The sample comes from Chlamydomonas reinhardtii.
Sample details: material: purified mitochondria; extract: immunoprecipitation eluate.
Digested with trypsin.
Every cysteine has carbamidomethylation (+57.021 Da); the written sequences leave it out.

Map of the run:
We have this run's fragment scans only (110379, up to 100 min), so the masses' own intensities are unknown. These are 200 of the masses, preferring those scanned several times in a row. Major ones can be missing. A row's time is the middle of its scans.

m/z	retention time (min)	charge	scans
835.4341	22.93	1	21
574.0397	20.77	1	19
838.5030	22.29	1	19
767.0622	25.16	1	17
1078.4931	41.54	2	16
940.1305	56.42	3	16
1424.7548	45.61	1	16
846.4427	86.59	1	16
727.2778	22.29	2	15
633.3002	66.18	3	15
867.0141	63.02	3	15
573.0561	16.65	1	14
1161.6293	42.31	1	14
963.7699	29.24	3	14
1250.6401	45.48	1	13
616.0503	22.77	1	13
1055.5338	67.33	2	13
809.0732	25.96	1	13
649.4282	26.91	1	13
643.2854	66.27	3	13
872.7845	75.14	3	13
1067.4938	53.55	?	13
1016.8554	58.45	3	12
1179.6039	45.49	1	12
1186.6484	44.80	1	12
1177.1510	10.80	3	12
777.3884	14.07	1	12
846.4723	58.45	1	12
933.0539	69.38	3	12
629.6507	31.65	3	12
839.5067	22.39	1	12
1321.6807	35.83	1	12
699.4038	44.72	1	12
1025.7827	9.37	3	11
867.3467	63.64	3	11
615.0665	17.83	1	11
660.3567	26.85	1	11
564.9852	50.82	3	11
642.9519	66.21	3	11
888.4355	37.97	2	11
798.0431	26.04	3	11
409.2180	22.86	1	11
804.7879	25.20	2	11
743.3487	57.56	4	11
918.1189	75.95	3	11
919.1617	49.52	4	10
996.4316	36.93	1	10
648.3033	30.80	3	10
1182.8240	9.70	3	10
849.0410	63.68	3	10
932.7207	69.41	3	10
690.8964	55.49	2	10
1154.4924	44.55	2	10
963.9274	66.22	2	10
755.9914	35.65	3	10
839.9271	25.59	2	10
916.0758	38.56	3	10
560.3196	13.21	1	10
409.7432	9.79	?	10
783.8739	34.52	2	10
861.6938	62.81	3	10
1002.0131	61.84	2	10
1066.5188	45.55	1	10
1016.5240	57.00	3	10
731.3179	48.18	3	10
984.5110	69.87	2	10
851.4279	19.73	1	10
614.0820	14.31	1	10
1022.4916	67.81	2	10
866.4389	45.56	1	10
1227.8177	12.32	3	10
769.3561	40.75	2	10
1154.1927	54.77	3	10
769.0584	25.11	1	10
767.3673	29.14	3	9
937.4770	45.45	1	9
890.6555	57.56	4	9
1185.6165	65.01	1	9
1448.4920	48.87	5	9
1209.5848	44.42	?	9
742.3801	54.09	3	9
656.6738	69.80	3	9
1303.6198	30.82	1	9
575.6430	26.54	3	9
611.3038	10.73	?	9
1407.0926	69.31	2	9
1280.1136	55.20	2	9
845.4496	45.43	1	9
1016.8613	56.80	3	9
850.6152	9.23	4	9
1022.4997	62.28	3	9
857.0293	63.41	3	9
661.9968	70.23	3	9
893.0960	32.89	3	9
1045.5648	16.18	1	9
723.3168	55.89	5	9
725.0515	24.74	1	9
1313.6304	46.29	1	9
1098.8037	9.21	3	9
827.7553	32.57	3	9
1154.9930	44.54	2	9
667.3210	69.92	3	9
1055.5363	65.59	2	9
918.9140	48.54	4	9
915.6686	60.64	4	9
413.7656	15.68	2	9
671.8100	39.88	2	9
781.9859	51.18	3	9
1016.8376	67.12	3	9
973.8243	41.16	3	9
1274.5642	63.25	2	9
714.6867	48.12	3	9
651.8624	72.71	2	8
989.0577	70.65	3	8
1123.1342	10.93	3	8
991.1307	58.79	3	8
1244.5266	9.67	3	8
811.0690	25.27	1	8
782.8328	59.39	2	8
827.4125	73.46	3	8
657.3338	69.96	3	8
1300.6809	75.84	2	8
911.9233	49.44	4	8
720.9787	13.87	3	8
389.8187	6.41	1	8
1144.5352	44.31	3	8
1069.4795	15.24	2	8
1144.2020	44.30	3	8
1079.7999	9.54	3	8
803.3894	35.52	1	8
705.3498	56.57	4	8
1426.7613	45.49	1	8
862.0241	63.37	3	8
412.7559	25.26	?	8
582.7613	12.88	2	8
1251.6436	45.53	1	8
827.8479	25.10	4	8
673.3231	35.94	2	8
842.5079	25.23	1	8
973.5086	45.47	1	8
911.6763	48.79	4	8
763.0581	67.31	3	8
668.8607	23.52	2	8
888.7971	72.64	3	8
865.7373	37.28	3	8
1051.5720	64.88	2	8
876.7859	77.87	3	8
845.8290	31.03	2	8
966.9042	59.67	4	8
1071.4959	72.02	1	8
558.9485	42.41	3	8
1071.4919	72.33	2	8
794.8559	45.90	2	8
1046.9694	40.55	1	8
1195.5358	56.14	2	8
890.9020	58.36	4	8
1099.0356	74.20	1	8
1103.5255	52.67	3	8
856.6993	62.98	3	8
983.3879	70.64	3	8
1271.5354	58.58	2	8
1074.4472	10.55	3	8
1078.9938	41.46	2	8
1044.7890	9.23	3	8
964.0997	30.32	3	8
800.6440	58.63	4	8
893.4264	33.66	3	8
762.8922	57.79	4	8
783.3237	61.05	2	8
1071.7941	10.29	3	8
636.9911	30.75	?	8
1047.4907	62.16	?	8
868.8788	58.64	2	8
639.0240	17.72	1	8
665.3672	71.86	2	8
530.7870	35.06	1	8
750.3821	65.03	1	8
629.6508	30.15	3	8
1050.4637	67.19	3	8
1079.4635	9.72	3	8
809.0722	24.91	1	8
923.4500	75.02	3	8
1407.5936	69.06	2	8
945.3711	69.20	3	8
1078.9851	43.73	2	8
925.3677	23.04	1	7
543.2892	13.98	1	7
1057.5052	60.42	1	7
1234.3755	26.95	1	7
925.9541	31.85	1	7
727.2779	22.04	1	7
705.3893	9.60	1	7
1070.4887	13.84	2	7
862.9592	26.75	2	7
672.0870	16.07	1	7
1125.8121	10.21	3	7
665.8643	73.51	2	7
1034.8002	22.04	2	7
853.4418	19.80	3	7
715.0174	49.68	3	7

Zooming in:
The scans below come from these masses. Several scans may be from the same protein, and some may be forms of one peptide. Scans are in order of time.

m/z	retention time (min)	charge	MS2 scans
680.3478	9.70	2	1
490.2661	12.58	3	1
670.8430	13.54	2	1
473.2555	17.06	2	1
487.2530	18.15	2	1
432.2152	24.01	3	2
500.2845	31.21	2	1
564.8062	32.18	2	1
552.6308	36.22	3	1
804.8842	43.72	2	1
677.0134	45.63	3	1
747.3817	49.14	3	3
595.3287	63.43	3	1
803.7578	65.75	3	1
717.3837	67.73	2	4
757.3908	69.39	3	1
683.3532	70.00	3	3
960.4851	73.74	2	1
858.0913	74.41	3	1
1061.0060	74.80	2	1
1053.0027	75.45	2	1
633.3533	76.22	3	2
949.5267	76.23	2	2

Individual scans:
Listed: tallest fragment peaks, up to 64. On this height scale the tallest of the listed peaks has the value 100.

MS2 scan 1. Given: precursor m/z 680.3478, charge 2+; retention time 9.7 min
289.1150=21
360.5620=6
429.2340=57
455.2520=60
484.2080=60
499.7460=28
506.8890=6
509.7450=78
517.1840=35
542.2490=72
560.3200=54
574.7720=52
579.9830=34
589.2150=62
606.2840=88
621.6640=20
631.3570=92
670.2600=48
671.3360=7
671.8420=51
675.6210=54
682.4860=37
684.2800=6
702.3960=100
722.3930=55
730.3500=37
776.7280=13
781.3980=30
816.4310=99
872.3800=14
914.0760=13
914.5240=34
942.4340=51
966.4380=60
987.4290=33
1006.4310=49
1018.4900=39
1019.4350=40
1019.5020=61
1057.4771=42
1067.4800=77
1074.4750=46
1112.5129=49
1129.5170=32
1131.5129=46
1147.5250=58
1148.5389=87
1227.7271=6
Hits:
1) LVESDNAAAADRK | firm, 99%
Source protein: Uncharacterized protein (CHLRE_18g749797v5, A0A2K3CNK3)
Interpreted peaks: {"702.40": "y7", "816.43": "y8", "631.36": "y6", "509.75": "y10^2", "1147.53": "y11", "429.23": "b4", "560.32": "y5", "671.84": "parent-NH3^2", "942.43": "b10", "1057.48": "b11", "1018.49": "y10", "1129.52": "y11-H2O", "671.34": "parent-H2O^2"}

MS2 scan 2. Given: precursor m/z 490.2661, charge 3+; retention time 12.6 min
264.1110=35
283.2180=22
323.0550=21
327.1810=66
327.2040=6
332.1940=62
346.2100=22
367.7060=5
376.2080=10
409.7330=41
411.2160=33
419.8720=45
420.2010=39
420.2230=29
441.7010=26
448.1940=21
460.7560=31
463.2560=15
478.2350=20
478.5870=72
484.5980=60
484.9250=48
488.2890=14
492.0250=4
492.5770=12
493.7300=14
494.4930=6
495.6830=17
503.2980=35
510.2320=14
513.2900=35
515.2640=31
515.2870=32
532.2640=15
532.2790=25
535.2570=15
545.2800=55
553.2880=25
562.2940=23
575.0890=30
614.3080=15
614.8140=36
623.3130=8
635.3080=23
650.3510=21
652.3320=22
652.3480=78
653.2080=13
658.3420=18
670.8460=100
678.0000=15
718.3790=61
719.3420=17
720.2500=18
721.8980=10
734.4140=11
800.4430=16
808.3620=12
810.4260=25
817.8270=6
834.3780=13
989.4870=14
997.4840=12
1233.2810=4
Hits:
1) KLTGDHVSVADAAGK | firm, 99%
Source protein: fumarate hydratase (CHLRE_06g254400v5, A8HYA9)
Interpreted peaks: {"670.85": "y14^2", "652.35": "b6", "718.38": "y8", "484.60": "parent-NH3^3", "411.22": "b8-NH3^2", "515.29": "b5", "460.76": "b9-NH3^2", "532.28": "y6", "553.29": "b11-H2O^2", "562.29": "b11^2", "635.31": "b6-NH3", "346.21": "y4", "614.31": "y13^2", "376.21": "b7^2"}

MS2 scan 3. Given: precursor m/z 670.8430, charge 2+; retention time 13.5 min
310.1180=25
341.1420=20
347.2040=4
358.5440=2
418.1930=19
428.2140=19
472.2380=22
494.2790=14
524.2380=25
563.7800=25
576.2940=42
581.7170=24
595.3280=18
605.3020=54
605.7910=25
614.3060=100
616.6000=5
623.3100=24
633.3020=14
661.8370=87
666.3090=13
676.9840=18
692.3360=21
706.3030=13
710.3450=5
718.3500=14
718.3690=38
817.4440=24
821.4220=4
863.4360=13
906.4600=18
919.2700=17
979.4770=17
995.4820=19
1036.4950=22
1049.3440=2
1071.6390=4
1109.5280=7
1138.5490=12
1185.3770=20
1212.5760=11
Relative to scan 2, the neutral mass is about 128.11 Da lighter. Shared peaks include scan 2's y8 and y13^2. Shifted by that mass: scan 2's b6 to 524.24 (b5 here).
Hits:
1) LTGDHVSVADAAGK | good, 90%
Source protein: fumarate hydratase (CHLRE_06g254400v5, A8HYA9)
Interpreted peaks: {"614.31": "y13^2", "661.84": "parent-H2O^2", "605.30": "b6-H2O", "718.37": "y8", "524.24": "b5", "563.78": "y12^2", "605.79": "y13-NH3^2", "623.31": "b6", "817.44": "y9", "692.34": "b7-H2O", "995.48": "b10", "1109.53": "y12-NH3", "710.35": "b7"}

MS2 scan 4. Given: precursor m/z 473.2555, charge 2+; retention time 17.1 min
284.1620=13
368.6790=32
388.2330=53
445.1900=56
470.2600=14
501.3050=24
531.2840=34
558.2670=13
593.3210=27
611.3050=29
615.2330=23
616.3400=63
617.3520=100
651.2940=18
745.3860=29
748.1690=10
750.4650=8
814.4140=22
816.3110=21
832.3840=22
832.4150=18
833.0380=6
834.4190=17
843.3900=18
Hits:
1) LSEDLAAAR | firm, 99%
Source protein: Uncharacterized protein (CHLRE_18g749797v5, A0A2K3CNK3)
Interpreted peaks: {"616.34": "y6", "445.19": "b4", "388.23": "y4", "611.31": "b6-H2O", "745.39": "y7", "501.31": "y5", "814.41": "y8-H2O", "832.42": "y8", "558.27": "b5"}

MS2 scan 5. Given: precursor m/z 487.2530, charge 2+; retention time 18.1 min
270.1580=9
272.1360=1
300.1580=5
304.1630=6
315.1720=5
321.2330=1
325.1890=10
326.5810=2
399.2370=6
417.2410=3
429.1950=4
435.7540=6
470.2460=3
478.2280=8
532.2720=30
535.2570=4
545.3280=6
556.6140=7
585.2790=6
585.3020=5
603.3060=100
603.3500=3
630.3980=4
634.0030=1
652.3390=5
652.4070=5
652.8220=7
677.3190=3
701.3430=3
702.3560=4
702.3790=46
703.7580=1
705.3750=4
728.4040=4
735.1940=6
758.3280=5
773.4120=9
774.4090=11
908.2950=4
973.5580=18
Hits:
1) EAAVADLER | firm, 99%
Source protein: Uncharacterized protein (CHLRE_18g749797v5, A0A2K3CNK3)
Interpreted peaks: {"603.31": "y5", "702.38": "y6", "532.27": "y4", "773.41": "y7", "304.16": "y2", "399.24": "y3-H2O", "652.34": "b7-H2O", "585.30": "y5-H2O", "429.20": "int ADLE", "417.24": "y3"}

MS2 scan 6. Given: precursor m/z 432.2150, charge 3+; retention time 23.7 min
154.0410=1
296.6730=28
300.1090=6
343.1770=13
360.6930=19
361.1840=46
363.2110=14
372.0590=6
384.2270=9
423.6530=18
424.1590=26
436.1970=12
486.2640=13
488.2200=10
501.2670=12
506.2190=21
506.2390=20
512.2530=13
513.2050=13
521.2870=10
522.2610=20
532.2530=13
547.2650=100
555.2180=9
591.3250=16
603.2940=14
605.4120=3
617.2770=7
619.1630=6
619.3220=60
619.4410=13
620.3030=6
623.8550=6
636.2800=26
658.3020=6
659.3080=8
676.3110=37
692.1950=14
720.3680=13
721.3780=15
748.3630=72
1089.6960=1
Hits:
1) AYRDLEWEGR | firm, 98%
Source protein: fumarate hydratase (CHLRE_06g254400v5, A8HYA9)
Interpreted peaks: {"547.27": "y4", "748.36": "b6", "619.32": "b5", "361.18": "y3", "676.31": "y5", "506.24": "b4", "591.33": "a5", "363.21": "a3", "603.29": "y9-H2O^2", "532.25": "b8^2", "343.18": "y3-H2O", "720.37": "a6", "488.22": "b4-H2O", "658.30": "y5-H2O"}

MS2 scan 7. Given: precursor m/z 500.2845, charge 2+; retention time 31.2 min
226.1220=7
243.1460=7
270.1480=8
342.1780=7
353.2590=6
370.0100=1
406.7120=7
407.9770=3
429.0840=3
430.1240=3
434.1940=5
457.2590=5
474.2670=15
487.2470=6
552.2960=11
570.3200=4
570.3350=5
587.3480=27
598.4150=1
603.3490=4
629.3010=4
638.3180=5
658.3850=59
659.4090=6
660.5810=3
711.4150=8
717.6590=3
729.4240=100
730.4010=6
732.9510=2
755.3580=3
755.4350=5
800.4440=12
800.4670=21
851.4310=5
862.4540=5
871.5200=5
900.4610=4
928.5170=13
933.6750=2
Hits:
1) AGAAAALEGLR | firm, 99%
Source protein: Uncharacterized protein (CHLRE_18g749797v5, A0A2K3CNK3)
Interpreted peaks: {"729.42": "y7", "658.39": "y6", "587.35": "y5", "800.47": "y8", "474.27": "y4", "928.52": "y10", "711.42": "y7-H2O", "342.18": "b5", "570.32": "y5-NH3"}

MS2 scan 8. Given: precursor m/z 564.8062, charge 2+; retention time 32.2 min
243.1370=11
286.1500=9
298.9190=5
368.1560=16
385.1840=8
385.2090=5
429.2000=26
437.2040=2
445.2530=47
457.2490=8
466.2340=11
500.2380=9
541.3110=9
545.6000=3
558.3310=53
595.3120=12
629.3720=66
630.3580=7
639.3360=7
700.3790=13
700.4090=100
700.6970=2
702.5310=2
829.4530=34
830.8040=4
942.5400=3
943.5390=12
Hits:
1) ADLEAALAAQR | firm, 99%
Source protein: Uncharacterized protein (CHLRE_18g749797v5, A0A2K3CNK3)
Interpreted peaks: {"700.41": "y7", "629.37": "y6", "558.33": "y5", "445.25": "y4", "829.45": "y8", "429.20": "b4", "286.15": "y2-NH3", "500.24": "b5", "541.31": "y5-NH3", "385.21": "int LEAA", "942.54": "y9"}

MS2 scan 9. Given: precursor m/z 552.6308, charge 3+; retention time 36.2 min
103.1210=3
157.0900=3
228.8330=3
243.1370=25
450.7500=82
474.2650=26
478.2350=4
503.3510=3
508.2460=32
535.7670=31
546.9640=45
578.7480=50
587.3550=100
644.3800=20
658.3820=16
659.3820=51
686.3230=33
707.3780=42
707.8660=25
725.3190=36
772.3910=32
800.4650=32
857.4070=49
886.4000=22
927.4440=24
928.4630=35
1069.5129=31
Against scan 7, the neutral mass is about 656.32 Da heavier. Shared peaks include scan 7's y4, y5, y6 and y8.
Hits:
1) LEEERAGAAAALEGLR | good, 90%
Source protein: Uncharacterized protein (CHLRE_18g749797v5, A0A2K3CNK3)
Interpreted peaks: {"587.36": "y5", "707.38": "y14^2", "800.47": "y8", "1069.51": "b11", "474.27": "y4", "243.14": "b2", "927.44": "b9", "658.38": "y6"}

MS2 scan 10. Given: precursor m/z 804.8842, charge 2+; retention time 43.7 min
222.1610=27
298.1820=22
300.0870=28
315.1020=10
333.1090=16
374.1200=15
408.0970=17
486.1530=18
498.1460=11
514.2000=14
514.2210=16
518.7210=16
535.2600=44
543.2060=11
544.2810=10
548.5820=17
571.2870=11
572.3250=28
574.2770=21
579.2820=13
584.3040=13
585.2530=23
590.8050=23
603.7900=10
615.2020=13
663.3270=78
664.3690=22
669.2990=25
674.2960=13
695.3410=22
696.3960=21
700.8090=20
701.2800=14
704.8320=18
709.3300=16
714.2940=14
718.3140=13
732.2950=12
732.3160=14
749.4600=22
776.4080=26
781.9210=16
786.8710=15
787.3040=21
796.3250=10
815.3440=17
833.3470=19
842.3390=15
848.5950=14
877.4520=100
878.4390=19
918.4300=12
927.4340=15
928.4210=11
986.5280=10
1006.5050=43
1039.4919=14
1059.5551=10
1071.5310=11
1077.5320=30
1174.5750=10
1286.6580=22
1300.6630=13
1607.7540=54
Hits:
1) SLTDDAETLQASMAR | firm, 99%
Source protein: Eukaryotic translation initiation factor 3 subunit F (CHLRE_16g654500v5, A0A2K3CT30)
Interpreted peaks: {"877.45": "y8", "663.33": "y6", "535.26": "y5", "1006.51": "y9", "1077.53": "y10", "776.41": "y7", "585.25": "b6-H2O", "833.35": "b8", "704.83": "y13^2", "815.34": "b8-H2O", "514.22": "b5-H2O", "714.29": "b7-H2O", "732.30": "b7", "928.42": "b9-H2O", "1174.58": "y11-H2O"}

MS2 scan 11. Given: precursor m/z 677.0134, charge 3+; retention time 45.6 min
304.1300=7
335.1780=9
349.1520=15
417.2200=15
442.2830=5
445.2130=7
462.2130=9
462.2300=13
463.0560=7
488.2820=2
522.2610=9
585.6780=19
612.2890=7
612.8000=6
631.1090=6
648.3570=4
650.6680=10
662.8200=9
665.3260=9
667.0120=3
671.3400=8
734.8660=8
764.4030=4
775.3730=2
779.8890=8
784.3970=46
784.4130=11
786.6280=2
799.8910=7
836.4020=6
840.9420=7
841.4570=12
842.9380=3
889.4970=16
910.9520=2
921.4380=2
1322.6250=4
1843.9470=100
Hits:
1) GQYLPDVTHEQLSTDVVK | good, 90%
Source protein: fumarate hydratase (CHLRE_06g254400v5, A8HYA9)
Interpreted peaks: {"1843.95": "y16", "784.40": "y14^2", "889.50": "y8", "349.15": "b3", "462.23": "b4", "734.87": "b13^2", "671.34": "parent-NH3^3", "840.94": "y15^2", "445.21": "b4-NH3", "648.36": "y6"}

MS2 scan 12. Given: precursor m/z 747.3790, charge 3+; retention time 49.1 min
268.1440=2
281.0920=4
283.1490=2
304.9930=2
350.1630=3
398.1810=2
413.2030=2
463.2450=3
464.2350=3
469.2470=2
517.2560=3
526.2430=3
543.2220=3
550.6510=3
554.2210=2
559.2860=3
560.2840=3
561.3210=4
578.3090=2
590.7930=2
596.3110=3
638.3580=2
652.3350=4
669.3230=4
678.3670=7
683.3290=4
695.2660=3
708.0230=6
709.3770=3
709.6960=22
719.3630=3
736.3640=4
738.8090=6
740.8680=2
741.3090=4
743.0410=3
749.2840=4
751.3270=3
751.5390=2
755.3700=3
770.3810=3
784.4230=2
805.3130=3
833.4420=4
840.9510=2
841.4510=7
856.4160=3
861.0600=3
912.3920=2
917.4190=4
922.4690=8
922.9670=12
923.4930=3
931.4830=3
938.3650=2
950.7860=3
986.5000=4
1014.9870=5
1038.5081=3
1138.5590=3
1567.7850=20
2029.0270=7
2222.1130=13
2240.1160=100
Hits:
1) NPGQYLPDVTHEQLSTDVVK | good, 90%
Source protein: fumarate hydratase (CHLRE_06g254400v5, A8HYA9)
Interpreted peaks: {"2240.12": "parent", "1567.79": "y14", "922.97": "y16^2 M+1", "922.47": "y16^2", "678.37": "y12^2", "2029.03": "y18", "986.50": "y17^2", "561.32": "y5", "543.22": "b5-NH3", "1138.56": "y10-NH3", "1038.51": "b19-H2O^2", "770.38": "b7", "578.31": "y10^2", "840.95": "y15^2"}

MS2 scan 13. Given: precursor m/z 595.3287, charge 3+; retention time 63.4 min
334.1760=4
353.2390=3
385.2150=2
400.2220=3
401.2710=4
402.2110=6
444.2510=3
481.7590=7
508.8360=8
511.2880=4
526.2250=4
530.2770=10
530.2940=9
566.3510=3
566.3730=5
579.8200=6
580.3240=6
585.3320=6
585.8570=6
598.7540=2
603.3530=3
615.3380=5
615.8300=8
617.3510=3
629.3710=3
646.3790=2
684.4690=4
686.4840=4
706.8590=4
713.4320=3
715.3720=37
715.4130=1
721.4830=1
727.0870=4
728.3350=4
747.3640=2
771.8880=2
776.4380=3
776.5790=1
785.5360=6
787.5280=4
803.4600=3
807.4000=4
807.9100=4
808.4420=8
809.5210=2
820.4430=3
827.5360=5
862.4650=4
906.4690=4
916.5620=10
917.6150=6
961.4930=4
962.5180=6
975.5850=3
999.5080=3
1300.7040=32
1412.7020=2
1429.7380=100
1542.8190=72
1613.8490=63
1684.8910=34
Hits:
1) VAALEAAVAALREEQSR | firm, 99%
Source protein: Uncharacterized protein (CHLRE_18g749797v5, A0A2K3CNK3)
Interpreted peaks: {"1429.74": "y13", "1542.82": "y14", "1613.85": "y15", "715.37": "y13^2", "1684.89": "y16", "1300.70": "y12", "530.28": "y9^2", "580.32": "y10^2 M+1", "579.82": "y10^2", "615.34": "y11^2", "706.86": "y13-NH3^2", "1412.70": "y13-NH3"}

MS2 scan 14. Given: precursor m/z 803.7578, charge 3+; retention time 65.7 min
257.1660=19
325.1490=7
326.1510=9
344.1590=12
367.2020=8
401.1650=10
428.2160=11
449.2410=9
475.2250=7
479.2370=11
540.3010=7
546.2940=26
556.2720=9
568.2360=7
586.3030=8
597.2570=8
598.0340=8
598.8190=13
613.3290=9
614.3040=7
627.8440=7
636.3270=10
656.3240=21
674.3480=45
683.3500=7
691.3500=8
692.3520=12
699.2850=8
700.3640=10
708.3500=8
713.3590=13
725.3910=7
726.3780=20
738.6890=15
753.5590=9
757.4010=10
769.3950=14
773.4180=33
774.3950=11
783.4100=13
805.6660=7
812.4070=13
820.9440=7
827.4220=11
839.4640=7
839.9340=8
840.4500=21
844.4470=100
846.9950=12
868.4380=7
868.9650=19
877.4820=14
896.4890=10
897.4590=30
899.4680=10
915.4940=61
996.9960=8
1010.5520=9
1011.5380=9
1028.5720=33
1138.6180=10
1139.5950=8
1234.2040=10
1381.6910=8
Hits:
1) LAAAEEALAGLQGGELAAVQEQAAK | firm, 99%
Source protein: Uncharacterized protein (CHLRE_18g749797v5, A0A2K3CNK3)
Interpreted peaks: {"844.45": "y8", "915.49": "y9", "674.35": "y6", "1028.57": "y10", "773.42": "y7", "897.46": "b10", "546.29": "y5", "656.32": "b7", "840.45": "b9", "868.97": "y18-NH3^2", "769.40": "b8", "877.48": "y18^2", "812.41": "y17-NH3^2", "598.82": "y12-H2O^2", "428.22": "int AVQE", "827.42": "y8-NH3", "1138.62": "b12", "401.17": "int AAEE", "700.36": "y14^2", "636.33": "y13^2", "449.24": "y9-H2O^2", "1011.54": "y10-NH3", "1010.55": "b11", "1381.69": "b15", "1139.60": "y11-H2O", "691.35": "y14-H2O^2", "820.94": "y17^2"}

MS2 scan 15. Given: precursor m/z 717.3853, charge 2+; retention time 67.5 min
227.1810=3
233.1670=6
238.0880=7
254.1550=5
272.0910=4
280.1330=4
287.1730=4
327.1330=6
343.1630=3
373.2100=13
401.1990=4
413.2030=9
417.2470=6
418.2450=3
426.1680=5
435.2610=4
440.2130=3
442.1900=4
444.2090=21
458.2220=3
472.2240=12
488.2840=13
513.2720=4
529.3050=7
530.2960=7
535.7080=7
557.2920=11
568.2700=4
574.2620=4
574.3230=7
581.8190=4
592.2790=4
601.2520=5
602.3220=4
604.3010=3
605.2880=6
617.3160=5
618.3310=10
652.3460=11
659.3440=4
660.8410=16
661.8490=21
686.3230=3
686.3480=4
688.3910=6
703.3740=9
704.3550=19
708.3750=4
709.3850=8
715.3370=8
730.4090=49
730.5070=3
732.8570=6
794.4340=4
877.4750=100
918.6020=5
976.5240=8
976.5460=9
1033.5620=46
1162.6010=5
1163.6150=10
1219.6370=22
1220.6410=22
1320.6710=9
Hits:
1) ITGEGVFLEALER | firm, 99%
Source protein: fumarate hydratase (CHLRE_06g254400v5, A8HYA9)
Interpreted peaks: {"877.48": "y7", "730.41": "y6", "1033.56": "y9", "1220.64": "y11 M+1", "1219.64": "y11", "704.36": "b7", "660.84": "y12^2", "488.28": "y4", "373.21": "a4", "557.29": "b6", "1320.67": "y12", "976.55": "y8", "417.25": "y3", "1162.60": "y10", "254.16": "b3-H2O", "617.32": "y5", "708.38": "parent-H2O^2", "401.20": "b4", "581.82": "y10^2", "686.35": "b7-H2O", "458.22": "b5", "343.16": "int GEGV", "440.21": "b5-H2O"}

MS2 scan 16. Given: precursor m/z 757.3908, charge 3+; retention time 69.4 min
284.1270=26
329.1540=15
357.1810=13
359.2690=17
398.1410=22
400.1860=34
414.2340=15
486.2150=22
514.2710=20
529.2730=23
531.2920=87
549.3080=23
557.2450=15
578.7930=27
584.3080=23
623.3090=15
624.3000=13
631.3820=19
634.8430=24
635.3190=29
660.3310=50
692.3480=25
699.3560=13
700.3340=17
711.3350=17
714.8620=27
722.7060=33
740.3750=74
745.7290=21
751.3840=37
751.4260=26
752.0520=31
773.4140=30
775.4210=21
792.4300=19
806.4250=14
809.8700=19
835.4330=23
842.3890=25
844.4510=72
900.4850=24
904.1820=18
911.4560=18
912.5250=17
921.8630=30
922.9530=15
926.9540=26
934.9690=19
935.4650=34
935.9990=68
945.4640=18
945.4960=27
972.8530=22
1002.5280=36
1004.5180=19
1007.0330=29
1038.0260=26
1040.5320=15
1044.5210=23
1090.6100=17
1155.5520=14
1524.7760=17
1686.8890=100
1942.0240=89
Hits:
1) AGEAAALDAAKGELGTALEEAVGR | firm, 99%
Source protein: Uncharacterized protein (CHLRE_18g749797v5, A0A2K3CNK3)
Interpreted peaks: {"1686.89": "y17", "1942.02": "y20", "531.29": "y5", "740.38": "b17-H2O^2", "844.45": "y8", "936.00": "y19^2", "660.33": "y6", "751.38": "parent-H2O^3", "1002.53": "y10", "935.47": "b20^2 M+1", "400.19": "b5", "773.41": "y7", "1007.03": "y21^2", "945.50": "y9", "900.49": "y18^2", "835.43": "y17-NH3^2", "549.31": "y11-H2O^2", "584.31": "b7", "514.27": "y5-NH3", "934.97": "b20^2", "1155.55": "b13"}

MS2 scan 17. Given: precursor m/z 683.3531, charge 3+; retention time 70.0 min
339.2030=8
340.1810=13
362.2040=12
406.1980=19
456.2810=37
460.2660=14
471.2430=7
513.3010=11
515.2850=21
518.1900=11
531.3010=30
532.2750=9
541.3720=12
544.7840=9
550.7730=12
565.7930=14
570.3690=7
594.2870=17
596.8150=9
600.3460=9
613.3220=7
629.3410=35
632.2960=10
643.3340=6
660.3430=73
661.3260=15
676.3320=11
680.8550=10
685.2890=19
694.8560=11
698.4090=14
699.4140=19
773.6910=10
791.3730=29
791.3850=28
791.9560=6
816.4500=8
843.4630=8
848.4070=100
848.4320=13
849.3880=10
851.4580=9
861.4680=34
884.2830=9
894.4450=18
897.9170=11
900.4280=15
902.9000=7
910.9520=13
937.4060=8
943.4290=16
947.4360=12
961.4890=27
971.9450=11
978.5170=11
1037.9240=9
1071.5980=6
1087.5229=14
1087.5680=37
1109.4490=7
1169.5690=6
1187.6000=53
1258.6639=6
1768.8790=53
Hits:
1) KVEVLEYPELGMEAVWR | firm, 99%
Source protein: fumarate hydratase (CHLRE_06g254400v5, A8HYA9)
Interpreted peaks: {"848.41": "y7", "660.34": "y5", "1187.60": "y10", "1087.57": "b9", "456.28": "b4", "629.34": "b11^2", "861.47": "b7", "531.30": "y4", "791.39": "y6", "961.49": "y8", "406.20": "int LEY", "594.29": "y10^2", "460.27": "y3", "698.41": "b6", "910.95": "y15^2", "340.18": "b3-NH3", "694.86": "b12^2", "843.46": "b7-H2O", "339.20": "b3-H2O", "471.24": "int EVLE", "1169.57": "y10-H2O"}

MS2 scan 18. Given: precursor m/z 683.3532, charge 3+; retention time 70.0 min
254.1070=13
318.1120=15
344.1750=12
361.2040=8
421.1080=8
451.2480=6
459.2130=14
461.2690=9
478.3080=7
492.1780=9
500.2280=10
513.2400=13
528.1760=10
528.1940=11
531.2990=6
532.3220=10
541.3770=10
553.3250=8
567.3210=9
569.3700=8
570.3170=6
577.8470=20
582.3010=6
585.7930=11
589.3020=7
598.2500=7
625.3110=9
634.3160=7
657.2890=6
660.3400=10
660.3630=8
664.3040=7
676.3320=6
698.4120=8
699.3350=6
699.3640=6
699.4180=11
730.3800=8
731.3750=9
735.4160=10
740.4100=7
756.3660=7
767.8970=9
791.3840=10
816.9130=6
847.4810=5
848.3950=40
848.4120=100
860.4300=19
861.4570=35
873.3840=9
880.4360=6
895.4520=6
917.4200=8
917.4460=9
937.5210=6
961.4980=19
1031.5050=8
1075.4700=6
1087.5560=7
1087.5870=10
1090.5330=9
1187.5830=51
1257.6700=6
Same precursor as scan 17 and at about the same time. Recurring here: scan 17's b7, b9, y4, y5, y6, y7, y8 and y10.
Hits:
1) KVEVLEYPELGMEAVWR | firm, 99%
Source protein: fumarate hydratase (CHLRE_06g254400v5, A8HYA9)
Interpreted peaks: {"848.41": "y7", "1187.58": "y10", "861.46": "b7", "961.50": "y8", "318.11": "int GME", "344.18": "y2-NH3", "585.79": "y10-NH3^2", "660.34": "y5", "791.38": "y6", "1090.53": "y9", "361.20": "y2", "569.37": "b5", "698.41": "b6", "1087.56": "b9", "1257.67": "b11", "531.30": "y4", "657.29": "int PELGME"}

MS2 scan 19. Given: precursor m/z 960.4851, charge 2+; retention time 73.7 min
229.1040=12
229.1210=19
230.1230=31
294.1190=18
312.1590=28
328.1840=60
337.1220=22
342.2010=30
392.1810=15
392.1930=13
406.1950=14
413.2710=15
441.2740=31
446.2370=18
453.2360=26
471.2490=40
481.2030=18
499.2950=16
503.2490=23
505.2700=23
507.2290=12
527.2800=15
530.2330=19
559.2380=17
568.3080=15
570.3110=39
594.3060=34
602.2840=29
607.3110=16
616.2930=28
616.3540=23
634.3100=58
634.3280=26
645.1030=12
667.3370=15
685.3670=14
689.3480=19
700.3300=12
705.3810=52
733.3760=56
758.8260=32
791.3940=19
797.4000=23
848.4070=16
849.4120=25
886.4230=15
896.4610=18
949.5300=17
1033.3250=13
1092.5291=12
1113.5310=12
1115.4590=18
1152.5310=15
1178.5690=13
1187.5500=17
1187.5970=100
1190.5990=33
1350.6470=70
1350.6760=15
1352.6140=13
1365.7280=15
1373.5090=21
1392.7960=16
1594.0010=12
Compared with scan 17, the neutral mass is about 128.08 Da lighter. Shared peaks include scan 17's y6, y7 and y10. Shifted by that mass: scan 17's b7 to 733.38 (b6 here).
Hits:
1) VEVLEYPELGMEAVWR | good, 90%
Source protein: fumarate hydratase (CHLRE_06g254400v5, A8HYA9)
Interpreted peaks: {"1187.60": "y10", "1350.65": "y11", "328.18": "b3", "733.38": "b6", "705.38": "a6", "471.25": "int EVLE", "570.31": "b5", "594.31": "y10^2", "441.27": "b4", "342.20": "int EVL", "505.27": "int VLEY", "503.25": "int LEYP", "791.39": "y6", "229.12": "b2", "848.41": "y7"}

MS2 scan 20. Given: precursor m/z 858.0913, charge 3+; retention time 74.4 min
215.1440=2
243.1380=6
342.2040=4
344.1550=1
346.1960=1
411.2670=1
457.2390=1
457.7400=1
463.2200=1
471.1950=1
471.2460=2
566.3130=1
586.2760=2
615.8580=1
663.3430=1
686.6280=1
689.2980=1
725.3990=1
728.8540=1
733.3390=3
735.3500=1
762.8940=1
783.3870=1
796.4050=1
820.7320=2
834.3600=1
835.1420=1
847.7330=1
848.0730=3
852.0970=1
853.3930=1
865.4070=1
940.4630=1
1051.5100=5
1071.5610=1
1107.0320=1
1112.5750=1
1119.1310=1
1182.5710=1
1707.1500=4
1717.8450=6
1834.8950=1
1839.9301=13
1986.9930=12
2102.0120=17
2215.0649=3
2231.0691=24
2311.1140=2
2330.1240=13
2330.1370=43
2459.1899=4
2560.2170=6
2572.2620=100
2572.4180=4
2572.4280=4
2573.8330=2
Hits:
1) IEVEDFPAFIVVDDKGNDFFQK | good, 90%
Source protein: fumarate hydratase (CHLRE_06g254400v5, A8HYA9)
Interpreted peaks: {"2572.26": "parent", "2330.14": "y20", "2231.07": "y19", "2102.01": "y18", "1839.93": "y16", "1986.99": "y17", "243.14": "b2", "1717.85": "b15", "1051.51": "y18^2", "2459.19": "y21", "342.20": "b3", "733.34": "b6", "471.25": "b4", "586.28": "b5", "852.10": "parent-H2O^3", "1107.03": "y19-H2O^2", "762.89": "y13^2"}

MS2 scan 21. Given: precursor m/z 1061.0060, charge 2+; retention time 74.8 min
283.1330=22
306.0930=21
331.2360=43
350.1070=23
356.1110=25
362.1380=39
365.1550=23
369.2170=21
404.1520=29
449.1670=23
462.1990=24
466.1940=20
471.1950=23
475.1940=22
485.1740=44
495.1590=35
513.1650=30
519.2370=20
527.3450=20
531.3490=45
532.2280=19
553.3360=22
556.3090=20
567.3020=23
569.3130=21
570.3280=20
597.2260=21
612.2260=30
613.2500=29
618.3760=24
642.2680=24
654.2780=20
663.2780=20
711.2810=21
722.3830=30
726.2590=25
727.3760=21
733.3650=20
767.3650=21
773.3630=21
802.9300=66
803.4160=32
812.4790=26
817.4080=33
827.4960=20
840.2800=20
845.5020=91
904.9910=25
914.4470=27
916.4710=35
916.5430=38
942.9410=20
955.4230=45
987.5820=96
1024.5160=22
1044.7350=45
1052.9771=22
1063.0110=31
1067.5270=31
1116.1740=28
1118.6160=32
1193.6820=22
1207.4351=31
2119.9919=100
Hits:
1) M[+15.9949]DSYVDEFMAAGGSLVTLAK | good, 90%
Source protein: fumarate hydratase (CHLRE_06g254400v5, A8HYA9)
Interpreted peaks: {"987.58": "y11", "845.50": "y9", "531.35": "y5", "331.24": "y3", "916.54": "y10", "495.16": "b4-H2O", "1118.62": "y12", "513.17": "b4", "612.23": "b5", "350.11": "b3", "449.17": "b4-CH4SO", "827.50": "y9-H2O"}

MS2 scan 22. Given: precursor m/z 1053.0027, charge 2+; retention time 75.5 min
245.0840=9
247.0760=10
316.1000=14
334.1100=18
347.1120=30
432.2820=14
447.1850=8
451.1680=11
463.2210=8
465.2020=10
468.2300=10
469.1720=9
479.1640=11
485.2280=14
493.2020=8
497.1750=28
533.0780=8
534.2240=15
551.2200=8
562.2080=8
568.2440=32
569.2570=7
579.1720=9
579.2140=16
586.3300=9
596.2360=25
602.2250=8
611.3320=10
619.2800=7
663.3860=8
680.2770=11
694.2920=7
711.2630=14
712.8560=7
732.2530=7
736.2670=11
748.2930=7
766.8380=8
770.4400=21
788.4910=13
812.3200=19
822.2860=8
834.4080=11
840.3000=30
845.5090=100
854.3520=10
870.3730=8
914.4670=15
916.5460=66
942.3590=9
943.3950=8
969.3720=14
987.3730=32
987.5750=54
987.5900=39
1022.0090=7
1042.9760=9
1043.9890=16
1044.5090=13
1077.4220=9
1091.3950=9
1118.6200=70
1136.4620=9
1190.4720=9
Relative to scan 21, this peptide measures about 16.01 Da lighter. The peaks in common include scan 21's y9, y10, y11 and y12. Moved by the same mass: scan 21's b3 to 334.11.
Hits:
1) MDSYVDEFMAAGGSLVTLAK | firm, 99%
Source protein: fumarate hydratase (CHLRE_06g254400v5, A8HYA9)
Interpreted peaks: {"845.51": "y9", "1118.62": "y12", "916.55": "y10", "987.59": "y11", "568.24": "a5", "987.37": "b8", "840.30": "b7", "497.18": "b4", "596.24": "b5", "334.11": "b3", "1043.99": "parent-H2O^2", "969.37": "b8-H2O", "711.26": "b6", "432.28": "y4", "316.10": "b3-H2O", "788.49": "y8", "479.16": "b4-H2O", "247.08": "b2", "469.17": "a4", "822.29": "b7-H2O"}

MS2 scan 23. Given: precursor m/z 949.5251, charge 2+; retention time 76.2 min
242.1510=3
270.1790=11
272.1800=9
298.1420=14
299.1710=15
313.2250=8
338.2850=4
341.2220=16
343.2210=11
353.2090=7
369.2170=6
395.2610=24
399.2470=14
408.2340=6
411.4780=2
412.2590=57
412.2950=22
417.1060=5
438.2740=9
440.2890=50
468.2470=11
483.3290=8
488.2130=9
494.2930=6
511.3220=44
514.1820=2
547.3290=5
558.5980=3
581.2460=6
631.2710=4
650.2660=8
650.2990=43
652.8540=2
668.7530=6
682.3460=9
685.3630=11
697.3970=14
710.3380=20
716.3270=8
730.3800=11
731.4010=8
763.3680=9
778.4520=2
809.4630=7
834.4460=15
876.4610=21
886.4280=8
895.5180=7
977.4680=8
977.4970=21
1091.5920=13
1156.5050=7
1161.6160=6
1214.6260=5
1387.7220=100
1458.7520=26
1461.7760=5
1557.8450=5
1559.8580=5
Hits:
1) VLQVAPEALTLLADSAMR | good, 90%
Source protein: fumarate hydratase (CHLRE_06g254400v5, A8HYA9)
Interpreted peaks: {"1387.72": "y13", "440.29": "b4", "511.32": "b5", "650.30": "y6", "1458.75": "y14", "876.46": "y8", "977.50": "y9", "341.22": "b3", "834.45": "y16-H2O^2", "299.17": "int QVA", "685.36": "y13-H2O^2", "763.37": "y7", "313.23": "a3", "483.33": "a5", "1161.62": "y11", "494.29": "b5-NH3", "1557.85": "y15", "242.15": "int LQ"}

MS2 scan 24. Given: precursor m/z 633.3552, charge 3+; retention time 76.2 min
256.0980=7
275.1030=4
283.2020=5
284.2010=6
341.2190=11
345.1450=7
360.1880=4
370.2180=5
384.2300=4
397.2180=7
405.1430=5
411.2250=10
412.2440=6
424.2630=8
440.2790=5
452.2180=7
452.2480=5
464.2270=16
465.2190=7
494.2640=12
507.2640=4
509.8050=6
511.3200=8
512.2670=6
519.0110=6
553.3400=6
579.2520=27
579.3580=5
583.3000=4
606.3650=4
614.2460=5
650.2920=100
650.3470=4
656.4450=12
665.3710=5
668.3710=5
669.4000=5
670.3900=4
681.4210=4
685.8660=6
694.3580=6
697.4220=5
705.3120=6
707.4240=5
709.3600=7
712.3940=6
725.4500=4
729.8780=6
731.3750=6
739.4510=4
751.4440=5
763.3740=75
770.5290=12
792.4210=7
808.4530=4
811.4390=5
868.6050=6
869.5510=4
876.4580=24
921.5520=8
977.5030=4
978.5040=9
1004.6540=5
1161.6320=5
Same neutral mass as scan 23, in a different charge state and at about the same time. The peaks in common include scan 23's b3, b4, b5, y6, y7, y8, y9 and y11.
Hits:
1) VLQVAPEALTLLADSAMR | firm, 99%
Source protein: fumarate hydratase (CHLRE_06g254400v5, A8HYA9)
Interpreted peaks: {"650.29": "y6", "763.37": "y7", "579.25": "y5", "876.46": "y8", "464.23": "y4", "341.22": "b3", "411.23": "int PEAL", "511.32": "b5", "921.55": "b9", "729.88": "y14^2", "694.36": "y13^2", "512.27": "int PEALT", "405.14": "int DSAM", "1161.63": "y11", "440.28": "b4", "808.45": "b8", "977.50": "y9"}

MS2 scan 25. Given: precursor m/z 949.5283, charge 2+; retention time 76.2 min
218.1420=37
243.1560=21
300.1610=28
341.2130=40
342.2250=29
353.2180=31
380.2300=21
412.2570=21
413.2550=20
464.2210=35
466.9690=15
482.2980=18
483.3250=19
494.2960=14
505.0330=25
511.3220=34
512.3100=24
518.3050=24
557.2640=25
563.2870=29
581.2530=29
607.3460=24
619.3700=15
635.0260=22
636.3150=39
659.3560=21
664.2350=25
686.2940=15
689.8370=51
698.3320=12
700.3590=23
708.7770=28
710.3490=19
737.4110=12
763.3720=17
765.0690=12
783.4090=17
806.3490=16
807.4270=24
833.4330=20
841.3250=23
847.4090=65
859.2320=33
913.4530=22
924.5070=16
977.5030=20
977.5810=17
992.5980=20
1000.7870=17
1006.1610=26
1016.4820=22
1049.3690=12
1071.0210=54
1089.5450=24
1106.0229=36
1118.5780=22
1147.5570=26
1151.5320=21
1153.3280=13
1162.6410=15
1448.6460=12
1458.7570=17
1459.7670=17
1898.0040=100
The same neutral mass as scan 24, at another charge and at about the same time. Recurring here: that scan's b3, b5, y4, y7 and y9.
Hits:
1) VLQVAPEALTLLADSAMR | good, 90%
Source protein: fumarate hydratase (CHLRE_06g254400v5, A8HYA9)
Interpreted peaks: {"341.21": "b3", "464.22": "y4", "511.32": "b5", "977.50": "y9", "483.33": "a5", "1459.77": "y14 M+1", "763.37": "y7", "1458.76": "y14", "494.30": "b5-NH3", "737.41": "b7"}

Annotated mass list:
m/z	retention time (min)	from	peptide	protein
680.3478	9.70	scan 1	LVESDNAAAADRK	Uncharacterized protein (A0A2K3CNK3)
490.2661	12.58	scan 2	KLTGDHVSVADAAGK	fumarate hydratase (A8HYA9)
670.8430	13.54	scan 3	LTGDHVSVADAAGK	fumarate hydratase (A8HYA9)
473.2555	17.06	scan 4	LSEDLAAAR	Uncharacterized protein (A0A2K3CNK3)
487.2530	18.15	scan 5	EAAVADLER	Uncharacterized protein (A0A2K3CNK3)
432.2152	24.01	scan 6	AYRDLEWEGR	fumarate hydratase (A8HYA9)
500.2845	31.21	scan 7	AGAAAALEGLR	Uncharacterized protein (A0A2K3CNK3)
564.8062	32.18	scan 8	ADLEAALAAQR	Uncharacterized protein (A0A2K3CNK3)
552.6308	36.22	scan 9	LEEERAGAAAALEGLR	Uncharacterized protein (A0A2K3CNK3)
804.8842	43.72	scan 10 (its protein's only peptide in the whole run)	SLTDDAETLQASMAR	Eukaryotic translation initiation factor 3 subunit F (A0A2K3CT30) (rests on one peptide)
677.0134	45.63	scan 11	GQYLPDVTHEQLSTDVVK	fumarate hydratase (A8HYA9)
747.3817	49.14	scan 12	NPGQYLPDVTHEQLSTDVVK	fumarate hydratase (A8HYA9)
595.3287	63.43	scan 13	VAALEAAVAALREEQSR	Uncharacterized protein (A0A2K3CNK3)
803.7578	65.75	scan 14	LAAAEEALAGLQGGELAAVQEQAAK	Uncharacterized protein (A0A2K3CNK3)
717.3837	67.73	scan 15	ITGEGVFLEALER	fumarate hydratase (A8HYA9)
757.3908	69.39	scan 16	AGEAAALDAAKGELGTALEEAVGR	Uncharacterized protein (A0A2K3CNK3)
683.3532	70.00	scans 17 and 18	KVEVLEYPELGMEAVWR	fumarate hydratase (A8HYA9)
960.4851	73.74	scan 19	VEVLEYPELGMEAVWR	fumarate hydratase (A8HYA9)
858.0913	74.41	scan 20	IEVEDFPAFIVVDDKGNDFFQK	fumarate hydratase (A8HYA9)
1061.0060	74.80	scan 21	M[+15.9949]DSYVDEFMAAGGSLVTLAK	fumarate hydratase (A8HYA9)
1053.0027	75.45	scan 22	MDSYVDEFMAAGGSLVTLAK	fumarate hydratase (A8HYA9)
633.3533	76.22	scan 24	VLQVAPEALTLLADSAMR	fumarate hydratase (A8HYA9)
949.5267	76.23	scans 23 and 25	VLQVAPEALTLLADSAMR	fumarate hydratase (A8HYA9)

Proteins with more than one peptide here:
- Scans 1, 4, 5, 7, 8, 9, 13, 14 and 16: 9 peptides of Uncharacterized protein (CHLRE_18g749797v5, A0A2K3CNK3). These scans cover residues 1252-1262, 1328-1351, 1360-1375, 1382-1394, 1400-1433, 1470-1486 and 1747-1755 of its 1801 residues.
- Scans 2, 3, 6, 11, 12, 15, 17, 18, 19, 20, 21, 22, 23, 24 and 25: 11 peptides of fumarate hydratase (CHLRE_06g254400v5, A8HYA9). These scans cover residues 72-86, 88-105, 315-324, 377-409, 493-512 and 548-586 of its 589 residues.